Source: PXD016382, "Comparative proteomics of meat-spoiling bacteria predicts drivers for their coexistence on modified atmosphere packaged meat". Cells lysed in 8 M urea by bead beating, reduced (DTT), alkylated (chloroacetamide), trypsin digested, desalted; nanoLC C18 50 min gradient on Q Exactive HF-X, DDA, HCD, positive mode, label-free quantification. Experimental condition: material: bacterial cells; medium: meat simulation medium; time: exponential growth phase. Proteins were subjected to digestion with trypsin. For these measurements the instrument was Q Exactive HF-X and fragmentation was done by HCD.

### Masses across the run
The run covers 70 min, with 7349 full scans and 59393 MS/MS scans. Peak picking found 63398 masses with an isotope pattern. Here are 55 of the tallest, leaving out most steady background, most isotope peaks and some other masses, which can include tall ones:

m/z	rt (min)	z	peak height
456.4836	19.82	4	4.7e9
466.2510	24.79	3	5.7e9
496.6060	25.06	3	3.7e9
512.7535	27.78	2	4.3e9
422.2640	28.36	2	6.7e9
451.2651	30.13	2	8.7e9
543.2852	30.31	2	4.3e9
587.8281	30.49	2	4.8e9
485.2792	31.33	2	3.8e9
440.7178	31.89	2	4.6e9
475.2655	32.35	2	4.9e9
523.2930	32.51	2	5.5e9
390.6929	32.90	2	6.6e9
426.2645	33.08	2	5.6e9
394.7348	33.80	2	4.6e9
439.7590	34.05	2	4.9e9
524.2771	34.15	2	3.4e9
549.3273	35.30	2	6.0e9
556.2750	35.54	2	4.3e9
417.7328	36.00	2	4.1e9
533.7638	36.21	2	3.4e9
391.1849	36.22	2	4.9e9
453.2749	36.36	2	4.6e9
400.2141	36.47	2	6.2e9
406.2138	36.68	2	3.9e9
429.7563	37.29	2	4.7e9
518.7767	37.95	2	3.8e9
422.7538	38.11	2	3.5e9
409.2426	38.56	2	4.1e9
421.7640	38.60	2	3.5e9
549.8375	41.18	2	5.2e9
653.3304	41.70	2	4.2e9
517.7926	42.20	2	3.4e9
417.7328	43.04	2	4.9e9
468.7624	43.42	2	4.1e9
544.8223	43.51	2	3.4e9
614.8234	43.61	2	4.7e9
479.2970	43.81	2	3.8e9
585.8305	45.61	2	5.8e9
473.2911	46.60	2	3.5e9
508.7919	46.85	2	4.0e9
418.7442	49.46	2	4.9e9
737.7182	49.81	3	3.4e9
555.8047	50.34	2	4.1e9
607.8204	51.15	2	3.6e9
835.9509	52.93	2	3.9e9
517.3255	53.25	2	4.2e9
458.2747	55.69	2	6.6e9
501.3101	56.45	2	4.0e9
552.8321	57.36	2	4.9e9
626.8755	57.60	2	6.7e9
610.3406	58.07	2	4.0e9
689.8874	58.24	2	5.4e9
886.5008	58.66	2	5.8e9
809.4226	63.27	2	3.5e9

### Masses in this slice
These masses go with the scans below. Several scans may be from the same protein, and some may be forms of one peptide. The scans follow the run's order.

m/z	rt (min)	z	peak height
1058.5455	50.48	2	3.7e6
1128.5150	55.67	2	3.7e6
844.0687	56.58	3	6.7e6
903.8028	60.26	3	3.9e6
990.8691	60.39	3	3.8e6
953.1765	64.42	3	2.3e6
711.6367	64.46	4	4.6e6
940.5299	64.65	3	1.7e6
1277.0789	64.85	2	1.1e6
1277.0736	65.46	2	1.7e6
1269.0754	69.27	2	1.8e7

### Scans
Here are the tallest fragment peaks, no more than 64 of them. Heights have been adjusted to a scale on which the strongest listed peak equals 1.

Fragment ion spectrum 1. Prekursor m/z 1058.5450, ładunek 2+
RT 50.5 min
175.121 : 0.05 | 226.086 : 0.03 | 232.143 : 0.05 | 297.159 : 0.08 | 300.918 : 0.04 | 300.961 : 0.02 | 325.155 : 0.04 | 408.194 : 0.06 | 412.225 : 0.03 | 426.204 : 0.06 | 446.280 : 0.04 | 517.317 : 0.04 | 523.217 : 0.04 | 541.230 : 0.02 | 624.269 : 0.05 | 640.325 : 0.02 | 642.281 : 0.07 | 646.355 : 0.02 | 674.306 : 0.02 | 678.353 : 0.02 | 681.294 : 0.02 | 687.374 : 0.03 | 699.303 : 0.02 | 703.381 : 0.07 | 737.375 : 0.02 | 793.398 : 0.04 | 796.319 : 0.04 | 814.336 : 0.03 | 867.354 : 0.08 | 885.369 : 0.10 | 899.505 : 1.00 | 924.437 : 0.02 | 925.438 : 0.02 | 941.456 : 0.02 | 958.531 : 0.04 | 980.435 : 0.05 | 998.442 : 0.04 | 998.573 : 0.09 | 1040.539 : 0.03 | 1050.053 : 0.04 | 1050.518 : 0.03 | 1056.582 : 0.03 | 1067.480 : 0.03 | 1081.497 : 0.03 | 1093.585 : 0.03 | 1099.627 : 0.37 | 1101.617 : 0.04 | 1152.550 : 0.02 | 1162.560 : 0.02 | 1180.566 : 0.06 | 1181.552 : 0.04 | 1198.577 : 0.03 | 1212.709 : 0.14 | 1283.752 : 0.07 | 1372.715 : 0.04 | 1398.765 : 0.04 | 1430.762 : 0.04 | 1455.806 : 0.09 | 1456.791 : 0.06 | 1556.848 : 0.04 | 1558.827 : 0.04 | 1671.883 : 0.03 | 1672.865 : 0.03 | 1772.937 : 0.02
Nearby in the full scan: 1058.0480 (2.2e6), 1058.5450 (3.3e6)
First choice: M[Oxidation]PVTDTGDAITVPVGEATLGR
Confidence in the match: 98%
Matched peaks:
y1	175.121
y2	232.143
y4	446.280
y5	517.317
y6	646.355
y7	703.381
y9	899.505
y10	998.573
y11	1099.627
y12	1212.709
y13	1283.752
y14	1398.765
y15	1455.806
y16	1556.848
y17	1671.883
y18	1772.937

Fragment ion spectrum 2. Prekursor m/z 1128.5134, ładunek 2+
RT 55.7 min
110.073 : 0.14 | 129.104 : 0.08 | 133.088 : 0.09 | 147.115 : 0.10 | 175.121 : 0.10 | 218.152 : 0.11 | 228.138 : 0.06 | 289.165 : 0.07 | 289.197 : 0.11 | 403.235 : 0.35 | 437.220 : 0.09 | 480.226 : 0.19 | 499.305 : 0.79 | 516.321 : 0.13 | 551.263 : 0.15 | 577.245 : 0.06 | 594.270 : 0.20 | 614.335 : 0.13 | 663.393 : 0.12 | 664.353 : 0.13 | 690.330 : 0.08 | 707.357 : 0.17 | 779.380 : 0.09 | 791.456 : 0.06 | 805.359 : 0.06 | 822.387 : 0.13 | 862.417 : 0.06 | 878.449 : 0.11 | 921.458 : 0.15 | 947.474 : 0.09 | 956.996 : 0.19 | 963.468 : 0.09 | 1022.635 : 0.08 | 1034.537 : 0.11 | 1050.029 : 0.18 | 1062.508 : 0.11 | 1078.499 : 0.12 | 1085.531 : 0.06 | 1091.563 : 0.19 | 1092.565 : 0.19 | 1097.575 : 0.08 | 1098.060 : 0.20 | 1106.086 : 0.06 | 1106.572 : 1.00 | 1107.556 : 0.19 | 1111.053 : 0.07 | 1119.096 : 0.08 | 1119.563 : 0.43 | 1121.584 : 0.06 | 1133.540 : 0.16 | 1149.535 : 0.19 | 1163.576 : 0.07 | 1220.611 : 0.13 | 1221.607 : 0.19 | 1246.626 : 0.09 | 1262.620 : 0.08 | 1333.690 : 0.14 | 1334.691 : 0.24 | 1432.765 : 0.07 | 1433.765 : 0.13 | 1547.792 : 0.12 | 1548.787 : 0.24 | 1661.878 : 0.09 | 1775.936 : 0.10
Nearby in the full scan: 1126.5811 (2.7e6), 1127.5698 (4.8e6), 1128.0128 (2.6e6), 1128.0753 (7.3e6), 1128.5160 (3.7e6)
First choice: GLGEMDFDQLADTTM[Oxidation]DPINR selected as M+1
Confidence in the match: 90%
Alternative assignments: GLGEMDFDQ[Deamidated]LADTTM[Oxidation]DPINR 5%
Matched peaks for the first candidate:
y1	175.121
y2	289.165
y4	499.305
y5	614.335
y7	862.417
y8	963.468
y9	1078.499
y10	1149.535
y11	1262.620
b3	228.138
y10-CH4SO	1085.531

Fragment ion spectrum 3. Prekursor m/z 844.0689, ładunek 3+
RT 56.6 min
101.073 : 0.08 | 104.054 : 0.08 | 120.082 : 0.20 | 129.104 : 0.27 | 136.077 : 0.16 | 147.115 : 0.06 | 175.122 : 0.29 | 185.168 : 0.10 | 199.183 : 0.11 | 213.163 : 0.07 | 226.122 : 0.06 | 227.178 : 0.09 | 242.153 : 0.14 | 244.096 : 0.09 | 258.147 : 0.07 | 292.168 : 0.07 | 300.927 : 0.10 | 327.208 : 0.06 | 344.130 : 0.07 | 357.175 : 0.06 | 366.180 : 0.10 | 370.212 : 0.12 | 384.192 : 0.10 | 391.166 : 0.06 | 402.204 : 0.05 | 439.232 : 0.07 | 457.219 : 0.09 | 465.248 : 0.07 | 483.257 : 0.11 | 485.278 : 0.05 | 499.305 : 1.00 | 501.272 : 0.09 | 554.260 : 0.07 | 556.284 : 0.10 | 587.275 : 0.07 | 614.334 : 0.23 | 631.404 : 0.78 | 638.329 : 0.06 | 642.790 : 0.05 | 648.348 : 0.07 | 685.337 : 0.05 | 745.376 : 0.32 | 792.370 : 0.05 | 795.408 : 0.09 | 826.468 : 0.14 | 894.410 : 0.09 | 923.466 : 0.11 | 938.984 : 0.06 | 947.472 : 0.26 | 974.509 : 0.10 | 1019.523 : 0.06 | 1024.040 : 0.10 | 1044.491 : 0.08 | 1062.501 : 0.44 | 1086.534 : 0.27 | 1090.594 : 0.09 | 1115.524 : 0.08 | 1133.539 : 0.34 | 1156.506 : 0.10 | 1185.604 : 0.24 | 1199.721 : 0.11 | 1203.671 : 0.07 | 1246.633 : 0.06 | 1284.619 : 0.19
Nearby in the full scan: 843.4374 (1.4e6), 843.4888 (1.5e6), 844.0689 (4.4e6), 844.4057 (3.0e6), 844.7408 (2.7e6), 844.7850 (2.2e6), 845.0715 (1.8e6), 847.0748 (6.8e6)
First choice: YKGLGEMDFDQLADTTMDPINR
Confidence in the match: 99%
Matched peaks:
y1	175.122
y4	499.305
y5	614.334
y6	745.376
y8	947.472
y9	1062.501
y10	1133.539
y11	1246.633
b2	292.168
b6	648.348
b8	894.410
b10	1156.506
b11²⁺	642.790
b14²⁺	792.370
y9-H2O	1044.491
y10-H2O	1115.524
int QL	242.153
int DQ	244.096
int MDP	344.130
int FDQ	391.166
int MDPI	457.219
imm. Q	101.073
imm. M	104.054
imm. F	120.082
imm. Y	136.077
Apparently also in the isolation window: GSVSAVVYQQLDYTR, charge 2, m/z 843.44; its peaks: b5 402.204, y3 439.232, b6 501.272, y4 554.260, y6 795.408, y7 923.466, b10 1019.523, y8 1086.534, y9 1185.604

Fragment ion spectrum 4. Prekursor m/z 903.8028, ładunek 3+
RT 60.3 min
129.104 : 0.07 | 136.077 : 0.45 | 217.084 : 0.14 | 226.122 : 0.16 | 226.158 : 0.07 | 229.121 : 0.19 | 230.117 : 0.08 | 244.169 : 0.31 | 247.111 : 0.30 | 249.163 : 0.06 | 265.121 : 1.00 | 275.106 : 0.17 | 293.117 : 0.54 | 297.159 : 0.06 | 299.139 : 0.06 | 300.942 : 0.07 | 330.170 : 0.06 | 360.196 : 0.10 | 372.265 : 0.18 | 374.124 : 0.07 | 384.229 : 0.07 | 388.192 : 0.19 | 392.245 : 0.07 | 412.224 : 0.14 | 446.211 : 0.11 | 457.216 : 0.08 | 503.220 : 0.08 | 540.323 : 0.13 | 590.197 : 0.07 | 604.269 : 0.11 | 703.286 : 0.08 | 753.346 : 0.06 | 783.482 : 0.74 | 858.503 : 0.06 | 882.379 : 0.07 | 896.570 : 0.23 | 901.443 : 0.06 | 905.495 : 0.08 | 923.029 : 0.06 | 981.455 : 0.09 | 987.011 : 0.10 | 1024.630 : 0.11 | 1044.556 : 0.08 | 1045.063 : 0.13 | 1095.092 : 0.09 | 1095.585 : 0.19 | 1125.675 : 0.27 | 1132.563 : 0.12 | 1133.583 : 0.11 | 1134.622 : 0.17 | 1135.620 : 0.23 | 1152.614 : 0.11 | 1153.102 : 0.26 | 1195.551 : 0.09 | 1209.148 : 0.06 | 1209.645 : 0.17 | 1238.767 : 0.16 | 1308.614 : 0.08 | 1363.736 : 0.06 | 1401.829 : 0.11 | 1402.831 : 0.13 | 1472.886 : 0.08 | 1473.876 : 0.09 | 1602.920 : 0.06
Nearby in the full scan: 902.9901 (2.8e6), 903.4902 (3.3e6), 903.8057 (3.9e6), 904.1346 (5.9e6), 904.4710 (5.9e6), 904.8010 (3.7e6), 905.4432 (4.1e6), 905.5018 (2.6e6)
First choice: EYLDTDEELEAYLTQLPSNIKPK
Confidence in the match: 99%
Matched peaks:
y2	244.169
y3	372.265
y7	783.482
y7²⁺	392.245
y8	896.570
y9	1024.630
y10	1125.675
y11	1238.767
y12	1401.829
y18²⁺	1044.556
y19²⁺	1095.092
y21²⁺	1209.148
b2	293.117
y1-H2O	129.104
y2-H2O	226.158
b2-H2O	275.106
b3-H2O	388.192
b4-H2O	503.220
b5-H2O	604.269
a2	265.121
int DT	217.084
int LD	229.121
int TQ	230.117
int PSN	299.139
int LDT	330.170
int DEE	374.124
int LPSN	412.224
int PSNIK	540.323
imm. Y	136.077
y18²⁺ isotope	1045.063
y19²⁺ isotope	1095.585
y21²⁺ isotope	1209.645
y12 isotope	1402.831

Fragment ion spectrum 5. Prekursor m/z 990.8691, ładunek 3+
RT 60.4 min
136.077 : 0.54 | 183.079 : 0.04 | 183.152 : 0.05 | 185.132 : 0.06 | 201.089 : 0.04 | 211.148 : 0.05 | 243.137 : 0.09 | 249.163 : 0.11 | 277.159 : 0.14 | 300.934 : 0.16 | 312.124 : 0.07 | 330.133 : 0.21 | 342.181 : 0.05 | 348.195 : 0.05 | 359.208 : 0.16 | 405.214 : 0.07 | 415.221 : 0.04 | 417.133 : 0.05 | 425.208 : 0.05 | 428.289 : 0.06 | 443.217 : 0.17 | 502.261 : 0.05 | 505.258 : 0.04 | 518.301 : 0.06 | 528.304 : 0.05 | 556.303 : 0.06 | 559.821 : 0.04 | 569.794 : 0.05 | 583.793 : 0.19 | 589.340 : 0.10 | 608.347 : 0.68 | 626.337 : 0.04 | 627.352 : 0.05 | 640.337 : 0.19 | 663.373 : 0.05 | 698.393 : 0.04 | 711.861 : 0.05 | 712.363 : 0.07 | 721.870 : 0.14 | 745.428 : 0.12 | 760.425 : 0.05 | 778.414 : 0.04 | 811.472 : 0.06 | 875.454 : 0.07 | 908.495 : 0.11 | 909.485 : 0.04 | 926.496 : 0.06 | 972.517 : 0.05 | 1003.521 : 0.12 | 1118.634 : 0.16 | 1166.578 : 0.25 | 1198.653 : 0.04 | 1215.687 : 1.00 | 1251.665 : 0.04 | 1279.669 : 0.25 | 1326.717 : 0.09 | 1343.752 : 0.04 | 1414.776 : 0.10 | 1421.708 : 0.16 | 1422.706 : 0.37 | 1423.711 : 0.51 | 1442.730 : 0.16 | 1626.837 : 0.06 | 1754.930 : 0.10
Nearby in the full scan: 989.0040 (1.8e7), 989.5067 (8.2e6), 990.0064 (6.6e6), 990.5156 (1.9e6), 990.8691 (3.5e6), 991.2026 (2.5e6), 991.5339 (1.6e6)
First choice: YMRPLVDAGYIYIAQPPLYGVALGNSK selected as M+1
Confidence in the match: 99%
Matched peaks:
y3	348.195
y4	405.214
y5	518.301
y6	589.340
y8	745.428
y9	908.495
y11	1118.634
y11²⁺	559.821
y12	1215.687
y12²⁺	608.347
y13	1343.752
y14	1414.776
b6	760.425
b7	875.454
b9	1003.521
b9²⁺	502.261
b10	1166.578
b10²⁺	583.793
b11	1279.669
b11²⁺	640.337
b12	1442.730
b12²⁺	721.870
b13²⁺	778.414
b15	1754.930
b16²⁺	926.496
y12-NH3	1198.653
y13-NH3	1326.717
y13-H2O²⁺	663.373
a11	1251.665
int PL-CO	183.152
int IA	185.132
int PL	211.148
int YI-CO	249.163
int YI	277.159
imm. Y	136.077

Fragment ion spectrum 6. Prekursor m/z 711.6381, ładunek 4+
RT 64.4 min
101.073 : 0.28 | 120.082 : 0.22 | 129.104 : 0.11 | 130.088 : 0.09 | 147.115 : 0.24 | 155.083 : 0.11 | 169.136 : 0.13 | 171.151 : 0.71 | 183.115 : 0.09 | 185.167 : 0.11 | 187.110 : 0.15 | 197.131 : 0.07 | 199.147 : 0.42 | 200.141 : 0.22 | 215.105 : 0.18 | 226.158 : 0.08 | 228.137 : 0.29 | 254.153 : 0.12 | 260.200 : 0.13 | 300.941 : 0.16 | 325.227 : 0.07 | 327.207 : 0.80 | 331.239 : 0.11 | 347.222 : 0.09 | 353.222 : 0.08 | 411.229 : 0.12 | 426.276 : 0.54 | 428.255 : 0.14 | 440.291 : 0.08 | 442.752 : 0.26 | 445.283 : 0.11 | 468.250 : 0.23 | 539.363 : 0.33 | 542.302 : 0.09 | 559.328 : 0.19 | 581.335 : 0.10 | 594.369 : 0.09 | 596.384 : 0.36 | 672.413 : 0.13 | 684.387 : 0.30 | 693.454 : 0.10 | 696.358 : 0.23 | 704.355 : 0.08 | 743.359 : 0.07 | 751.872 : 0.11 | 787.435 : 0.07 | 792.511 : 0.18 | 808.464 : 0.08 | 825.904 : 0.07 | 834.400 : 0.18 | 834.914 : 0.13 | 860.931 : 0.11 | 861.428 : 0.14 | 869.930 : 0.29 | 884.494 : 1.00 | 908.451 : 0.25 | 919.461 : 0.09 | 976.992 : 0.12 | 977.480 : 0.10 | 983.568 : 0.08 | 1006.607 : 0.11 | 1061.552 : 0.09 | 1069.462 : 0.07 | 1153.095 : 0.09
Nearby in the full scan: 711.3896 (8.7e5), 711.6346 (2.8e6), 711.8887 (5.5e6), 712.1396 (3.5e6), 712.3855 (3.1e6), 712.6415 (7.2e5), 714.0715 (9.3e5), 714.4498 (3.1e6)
First choice: VVQVIGPVVDVAFEAGQQVPDINNALK and an aluminium ion in place of three protons (+23.958 Da), position not fixed by the fragments
Confidence in the match: 90%
Matched peaks:
y1	147.115
y2	260.200
y3	331.239
y4	445.283
y5	559.328
y6	672.413
y7	787.435
y8	884.494
y8²⁺	442.752
y9	983.568
y16²⁺	869.930
y17²⁺	919.461
y22²⁺	1153.095
b2	199.147
b3	327.207
b4	426.276
b5	539.363
b6	596.384
b8	792.511
b10	1006.607
y1-H2O	129.104
y1-NH3	130.088
y4-NH3	428.255
y5-NH3	542.302
y14-H2O²⁺	751.872
y15-NH3²⁺	825.904
y16-H2O²⁺	860.931
y16-NH3²⁺	861.428
a2	171.151
int GP	155.083
int PV-CO	169.136
int VD-CO	187.110
int PV	197.131
int VQ-CO	200.141
int VD	215.105
int VQ	228.137
int GPV	254.153
int GPVV	353.222
int PVVD	411.229
int VQVI	440.291
int PVVDVA	581.335
imm. Q	101.073
imm. F	120.082

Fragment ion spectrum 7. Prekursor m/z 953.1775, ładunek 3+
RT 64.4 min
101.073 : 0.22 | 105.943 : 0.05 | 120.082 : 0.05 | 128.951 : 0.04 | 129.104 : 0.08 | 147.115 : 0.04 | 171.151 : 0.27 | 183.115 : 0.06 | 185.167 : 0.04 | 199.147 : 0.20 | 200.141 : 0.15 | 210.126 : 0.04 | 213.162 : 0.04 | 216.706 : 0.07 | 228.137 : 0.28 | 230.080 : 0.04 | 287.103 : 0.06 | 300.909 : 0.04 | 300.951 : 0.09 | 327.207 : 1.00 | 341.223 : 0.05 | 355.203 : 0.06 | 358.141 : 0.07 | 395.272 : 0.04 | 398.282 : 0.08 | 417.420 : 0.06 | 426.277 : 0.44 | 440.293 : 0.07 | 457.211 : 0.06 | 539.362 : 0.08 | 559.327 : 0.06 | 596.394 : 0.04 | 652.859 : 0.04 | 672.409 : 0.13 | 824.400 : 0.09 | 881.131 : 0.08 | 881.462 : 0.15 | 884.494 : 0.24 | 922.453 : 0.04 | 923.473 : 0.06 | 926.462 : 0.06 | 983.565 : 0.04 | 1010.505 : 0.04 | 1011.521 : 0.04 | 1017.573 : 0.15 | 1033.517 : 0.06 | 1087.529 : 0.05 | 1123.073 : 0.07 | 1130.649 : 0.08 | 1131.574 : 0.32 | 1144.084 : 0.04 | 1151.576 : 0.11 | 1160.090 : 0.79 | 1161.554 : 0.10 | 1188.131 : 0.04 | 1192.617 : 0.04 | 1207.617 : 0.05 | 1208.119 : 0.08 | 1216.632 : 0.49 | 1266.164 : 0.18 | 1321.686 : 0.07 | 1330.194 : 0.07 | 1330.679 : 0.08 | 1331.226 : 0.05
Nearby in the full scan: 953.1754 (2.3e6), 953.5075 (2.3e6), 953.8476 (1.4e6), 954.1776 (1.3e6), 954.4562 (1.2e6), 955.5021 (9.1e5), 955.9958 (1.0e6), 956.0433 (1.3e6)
First choice: VVQVIGPVVDVAFEAGQQVPDINNALK, carrying a calcium ion in place of two protons (+37.947 Da) at an undetermined site
Confidence in the match: 40%
Matched peaks:
y1	147.115
y5	559.327
y6	672.409
y8	884.494
y9	983.565
y17²⁺	926.462
y19²⁺	1033.517
y21²⁺	1131.574
y22²⁺	1160.090
y23²⁺	1216.632
y24²⁺	1266.164
y25²⁺	1330.194
b2	199.147
b3	327.207
b4	426.277
b5	539.362
y1-H2O	129.104
y22-NH3²⁺	1151.576
y23-H2O²⁺	1207.617
y23-NH3²⁺	1208.119
y25-NH3²⁺	1321.686
a2	171.151
a4	398.282
int VI-CO	185.167
int VQ-CO	200.141
int VI	213.162
int VQ	228.137
int QVI	341.223
int VQVI	440.293
int DINN	457.211
imm. Q	101.073
imm. F	120.082

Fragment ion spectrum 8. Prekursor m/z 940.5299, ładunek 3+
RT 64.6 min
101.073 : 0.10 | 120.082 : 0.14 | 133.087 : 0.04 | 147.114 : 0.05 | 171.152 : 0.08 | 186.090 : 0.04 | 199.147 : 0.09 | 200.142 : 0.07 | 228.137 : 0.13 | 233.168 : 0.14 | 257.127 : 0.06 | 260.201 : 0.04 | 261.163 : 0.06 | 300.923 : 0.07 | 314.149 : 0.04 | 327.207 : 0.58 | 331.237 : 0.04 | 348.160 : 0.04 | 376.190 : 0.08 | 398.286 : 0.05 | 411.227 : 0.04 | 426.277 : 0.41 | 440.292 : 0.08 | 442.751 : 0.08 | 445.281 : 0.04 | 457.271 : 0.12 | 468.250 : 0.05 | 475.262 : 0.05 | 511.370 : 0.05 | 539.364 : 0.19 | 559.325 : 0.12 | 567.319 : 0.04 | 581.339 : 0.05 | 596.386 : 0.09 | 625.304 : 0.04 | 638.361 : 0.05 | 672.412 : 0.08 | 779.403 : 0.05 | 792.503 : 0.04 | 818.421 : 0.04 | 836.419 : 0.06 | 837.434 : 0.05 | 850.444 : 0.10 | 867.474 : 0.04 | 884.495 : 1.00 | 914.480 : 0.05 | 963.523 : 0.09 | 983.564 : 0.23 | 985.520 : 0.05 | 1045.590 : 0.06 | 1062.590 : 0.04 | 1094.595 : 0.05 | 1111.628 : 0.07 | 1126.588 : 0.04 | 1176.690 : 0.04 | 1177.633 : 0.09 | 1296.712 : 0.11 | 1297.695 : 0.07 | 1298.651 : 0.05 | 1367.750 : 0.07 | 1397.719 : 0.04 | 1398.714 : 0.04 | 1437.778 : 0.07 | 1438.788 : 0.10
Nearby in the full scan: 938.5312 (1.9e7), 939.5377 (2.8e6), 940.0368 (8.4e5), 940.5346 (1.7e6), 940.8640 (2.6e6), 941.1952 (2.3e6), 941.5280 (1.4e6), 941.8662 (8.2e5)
Against scan 6, this peptide measures about 23.96 Da lighter. Shared peaks include scan 6's y2, y3, y4, y5, y6, y8, y8²⁺ and y9.
First choice: VVQVIGPVVDVAFEAGQQVPDINNALK
Confidence in the match: 99%
Matched peaks:
y1	147.114
y2	260.201
y3	331.237
y4	445.281
y5	559.325
y6	672.412
y8	884.495
y8²⁺	442.751
y9	983.564
y10	1111.628
y12	1296.712
y13	1367.750
b2	199.147
b3	327.207
b4	426.277
b5	539.364
b6	596.386
b8	792.503
y8-NH3	867.474
y10-NH3	1094.595
a2	171.152
a5	511.370
int GQ	186.090
int VQ-CO	200.142
int VQ	228.137
int QQ	257.127
int GQQ	314.149
int AFE	348.160
int PVVD	411.227
int VQVI	440.292
int PVVDVA	581.339
int PDINNA	625.304
imm. Q	101.073
imm. F	120.082

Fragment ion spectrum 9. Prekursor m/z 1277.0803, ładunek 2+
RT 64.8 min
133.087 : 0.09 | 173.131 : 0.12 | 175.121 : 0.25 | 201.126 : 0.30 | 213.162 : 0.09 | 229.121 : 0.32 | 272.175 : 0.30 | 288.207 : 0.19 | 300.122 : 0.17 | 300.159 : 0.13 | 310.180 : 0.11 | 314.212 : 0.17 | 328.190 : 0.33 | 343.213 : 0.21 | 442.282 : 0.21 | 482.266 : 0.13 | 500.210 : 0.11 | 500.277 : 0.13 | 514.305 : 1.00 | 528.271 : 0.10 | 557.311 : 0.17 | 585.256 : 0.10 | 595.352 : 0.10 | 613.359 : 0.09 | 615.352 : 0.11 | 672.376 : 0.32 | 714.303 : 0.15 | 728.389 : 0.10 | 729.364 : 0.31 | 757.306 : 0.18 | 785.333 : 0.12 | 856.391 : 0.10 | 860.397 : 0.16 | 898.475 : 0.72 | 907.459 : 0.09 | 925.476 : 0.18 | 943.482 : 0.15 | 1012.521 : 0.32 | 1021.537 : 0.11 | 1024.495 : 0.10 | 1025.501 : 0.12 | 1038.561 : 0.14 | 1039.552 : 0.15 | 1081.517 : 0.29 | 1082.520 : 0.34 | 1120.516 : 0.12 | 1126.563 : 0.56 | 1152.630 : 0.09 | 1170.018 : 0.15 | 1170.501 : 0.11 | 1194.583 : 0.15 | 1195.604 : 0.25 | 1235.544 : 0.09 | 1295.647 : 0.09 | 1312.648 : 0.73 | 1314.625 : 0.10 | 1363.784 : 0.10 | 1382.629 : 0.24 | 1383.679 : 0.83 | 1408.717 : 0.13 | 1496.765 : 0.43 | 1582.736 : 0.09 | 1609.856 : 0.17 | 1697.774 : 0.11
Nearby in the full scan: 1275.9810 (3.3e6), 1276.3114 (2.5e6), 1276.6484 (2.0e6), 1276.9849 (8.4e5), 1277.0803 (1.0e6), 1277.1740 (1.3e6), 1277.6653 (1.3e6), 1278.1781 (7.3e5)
First choice: VDPSDAEAADSIFDM[Oxidation]LMGDDVAPR
Confidence in the match: 95%
Matched peaks:
y1	175.121
y2	272.175
y3	343.213
y4	442.282
y5	557.311
y7	729.364
y8	860.397
y10	1120.516
y11	1235.544
y12	1382.629
y14	1582.736
y15	1697.774
y22²⁺	1170.018
b6	585.256
b7	714.303
b8	785.333
b9	856.391
int DPS	300.122

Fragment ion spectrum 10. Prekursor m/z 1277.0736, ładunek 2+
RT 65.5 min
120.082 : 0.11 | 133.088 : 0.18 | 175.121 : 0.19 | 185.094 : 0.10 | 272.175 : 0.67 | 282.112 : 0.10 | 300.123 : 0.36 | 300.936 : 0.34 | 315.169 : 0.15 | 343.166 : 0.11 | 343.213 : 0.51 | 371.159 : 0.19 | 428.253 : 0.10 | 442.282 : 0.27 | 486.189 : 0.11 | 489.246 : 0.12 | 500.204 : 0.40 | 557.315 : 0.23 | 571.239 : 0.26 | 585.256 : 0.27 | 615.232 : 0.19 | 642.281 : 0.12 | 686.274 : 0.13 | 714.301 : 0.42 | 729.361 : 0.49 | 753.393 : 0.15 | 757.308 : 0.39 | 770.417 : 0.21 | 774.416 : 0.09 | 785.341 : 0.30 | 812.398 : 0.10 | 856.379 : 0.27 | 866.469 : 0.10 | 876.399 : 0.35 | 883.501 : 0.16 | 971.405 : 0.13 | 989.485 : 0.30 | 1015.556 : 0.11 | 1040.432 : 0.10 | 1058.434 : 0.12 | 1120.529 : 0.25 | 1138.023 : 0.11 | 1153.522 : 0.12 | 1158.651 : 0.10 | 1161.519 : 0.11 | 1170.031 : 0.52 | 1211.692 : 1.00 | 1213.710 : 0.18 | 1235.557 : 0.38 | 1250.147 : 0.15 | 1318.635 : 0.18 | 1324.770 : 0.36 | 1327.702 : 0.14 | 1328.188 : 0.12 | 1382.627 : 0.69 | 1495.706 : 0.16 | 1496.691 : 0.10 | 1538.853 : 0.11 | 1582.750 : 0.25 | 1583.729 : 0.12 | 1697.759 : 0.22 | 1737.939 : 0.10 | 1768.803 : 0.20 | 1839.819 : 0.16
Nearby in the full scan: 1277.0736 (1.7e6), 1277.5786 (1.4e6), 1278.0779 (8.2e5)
Same precursor as scan 9. A modification may sit on another residue here, which would move the fragments between the two sites. Recurring here: scan 9's y5, y7, y10, y11, y12, y14, y15 and y22²⁺.
First choice: VDPSDAEAADSIFDMLM[Oxidation]GDDVAPR
Confidence in the match: 99%
Matched peaks:
y1	175.121
y2	272.175
y3	343.213
y4	442.282
y5	557.315
y7	729.361
y8	876.399
y9	989.485
y10	1120.529
y11	1235.557
y12	1382.627
y13	1495.706
y14	1582.750
y15	1697.759
y16	1768.803
y22²⁺	1170.031
b6	585.256
b7	714.301
b8	785.341
b9	856.379
b10	971.405
b11	1058.434
y8-CH4SO	812.398
y22-CH4SO²⁺	1138.023
y22-NH3²⁺	1161.519
b11-H2O	1040.432
b12-H2O	1153.522
int PS	185.094
int DPS-H2O	282.112
int DPS	300.123
int AEAA	343.166
int PSDA	371.159
int PSDAE	500.204
int PSDAEA	571.239
imm. F	120.082

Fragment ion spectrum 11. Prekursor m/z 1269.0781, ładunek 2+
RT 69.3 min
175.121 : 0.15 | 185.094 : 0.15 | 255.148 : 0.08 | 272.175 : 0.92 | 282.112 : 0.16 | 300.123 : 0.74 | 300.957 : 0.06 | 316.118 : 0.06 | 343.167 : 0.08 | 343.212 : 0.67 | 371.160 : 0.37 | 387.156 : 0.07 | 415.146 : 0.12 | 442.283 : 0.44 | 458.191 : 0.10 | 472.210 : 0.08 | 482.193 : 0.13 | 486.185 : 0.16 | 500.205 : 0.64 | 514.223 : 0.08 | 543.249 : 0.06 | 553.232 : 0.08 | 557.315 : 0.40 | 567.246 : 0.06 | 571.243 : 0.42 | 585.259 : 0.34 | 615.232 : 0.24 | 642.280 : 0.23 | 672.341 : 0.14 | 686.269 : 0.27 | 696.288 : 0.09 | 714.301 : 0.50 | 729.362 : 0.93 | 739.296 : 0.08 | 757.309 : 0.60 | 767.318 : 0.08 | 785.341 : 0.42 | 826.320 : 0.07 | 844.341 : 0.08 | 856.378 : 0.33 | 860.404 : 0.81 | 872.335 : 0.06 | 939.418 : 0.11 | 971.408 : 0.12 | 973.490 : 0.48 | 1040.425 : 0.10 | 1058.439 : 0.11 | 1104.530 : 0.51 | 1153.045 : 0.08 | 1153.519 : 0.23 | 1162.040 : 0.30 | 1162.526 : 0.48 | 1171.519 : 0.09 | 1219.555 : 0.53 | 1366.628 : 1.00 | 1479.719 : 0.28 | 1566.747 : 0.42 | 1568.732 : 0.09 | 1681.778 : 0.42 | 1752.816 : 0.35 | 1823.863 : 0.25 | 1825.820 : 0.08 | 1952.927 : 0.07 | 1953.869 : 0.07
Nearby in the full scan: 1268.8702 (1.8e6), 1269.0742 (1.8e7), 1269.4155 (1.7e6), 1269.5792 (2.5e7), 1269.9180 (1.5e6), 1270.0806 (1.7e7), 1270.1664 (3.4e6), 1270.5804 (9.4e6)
Compared with scan 10, the neutral mass is about 15.99 Da lighter. Recurring here: that scan's b10, b11, y1, y2, y3, y4, y5 and y7. Shifted by that mass: that scan's y8 to 860.404, y9 to 973.490, y10 to 1104.530, y11 to 1219.555, y12 to 1366.628.
First choice: VDPSDAEAADSIFDMLMGDDVAPR
Confidence in the match: 99%
Matched peaks:
y1	175.121
y2	272.175
y3	343.212
y4	442.283
y5	557.315
y6	672.341
y7	729.362
y8	860.404
y9	973.490
y10	1104.530
y11	1219.555
y12	1366.628
y13	1479.719
y14	1566.747
y15	1681.778
y16	1752.816
y17	1823.863
y22²⁺	1162.040
b5	514.223
b6	585.259
b7	714.301
b8	785.341
b9	856.378
b10	971.408
b11	1058.439
b12	1171.519
y2-NH3	255.148
b6-H2O	567.246
b7-H2O	696.288
b11-H2O	1040.425
b12-H2O	1153.519
int PS	185.094
int DPS-H2O	282.112
int DPS	300.123
int DAE	316.118
int AEAA	343.167
int PSDA	371.160
int DAEA	387.156
int PSDAE	500.205
int PSDAEA	571.243

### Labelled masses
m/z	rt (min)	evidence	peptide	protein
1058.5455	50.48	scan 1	M[Oxidation]PVTDTGDAITVPVGEATLGR	a variant or close relative of atpD
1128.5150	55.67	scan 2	GLGEMDFDQLADTTM[Oxidation]DPINR selected as M+1	gyrB
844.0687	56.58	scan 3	YKGLGEMDFDQLADTTMDPINR	gyrB
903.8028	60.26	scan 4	EYLDTDEELEAYLTQLPSNIKPK	gyrB
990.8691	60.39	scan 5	YMRPLVDAGYIYIAQPPLYGVALGNSK selected as M+1	gyrB
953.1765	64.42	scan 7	VVQVIGPVVDVAFEAGQQVPDINNALK + a calcium ion in place of two protons (+37.947 Da) (site open) (only a guess)	atpD, if the peptide is right
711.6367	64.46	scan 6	VVQVIGPVVDVAFEAGQQVPDINNALK plus an aluminium ion in place of three protons (+23.958 Da), site not determined	atpD
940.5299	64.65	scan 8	VVQVIGPVVDVAFEAGQQVPDINNALK	atpD
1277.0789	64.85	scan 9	VDPSDAEAADSIFDM[Oxidation]LMGDDVAPR	gyrB
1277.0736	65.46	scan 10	VDPSDAEAADSIFDMLM[Oxidation]GDDVAPR	gyrB
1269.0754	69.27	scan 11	VDPSDAEAADSIFDMLMGDDVAPR	gyrB

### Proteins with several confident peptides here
- Scans 1, 6 and 8: 2 peptides of ATP synthase subunit beta (atpD, A0A9Q3SXF9) or of its close relatives. Scan 7 may belong here too.
- Scans 2, 3, 4, 5, 9, 10 and 11: 5 peptides of DNA gyrase subunit B (gyrB, A0ABM9V4C7). These scans cover residues 549-575, 578-600, 604-625 and 630-653 of its 669 residues.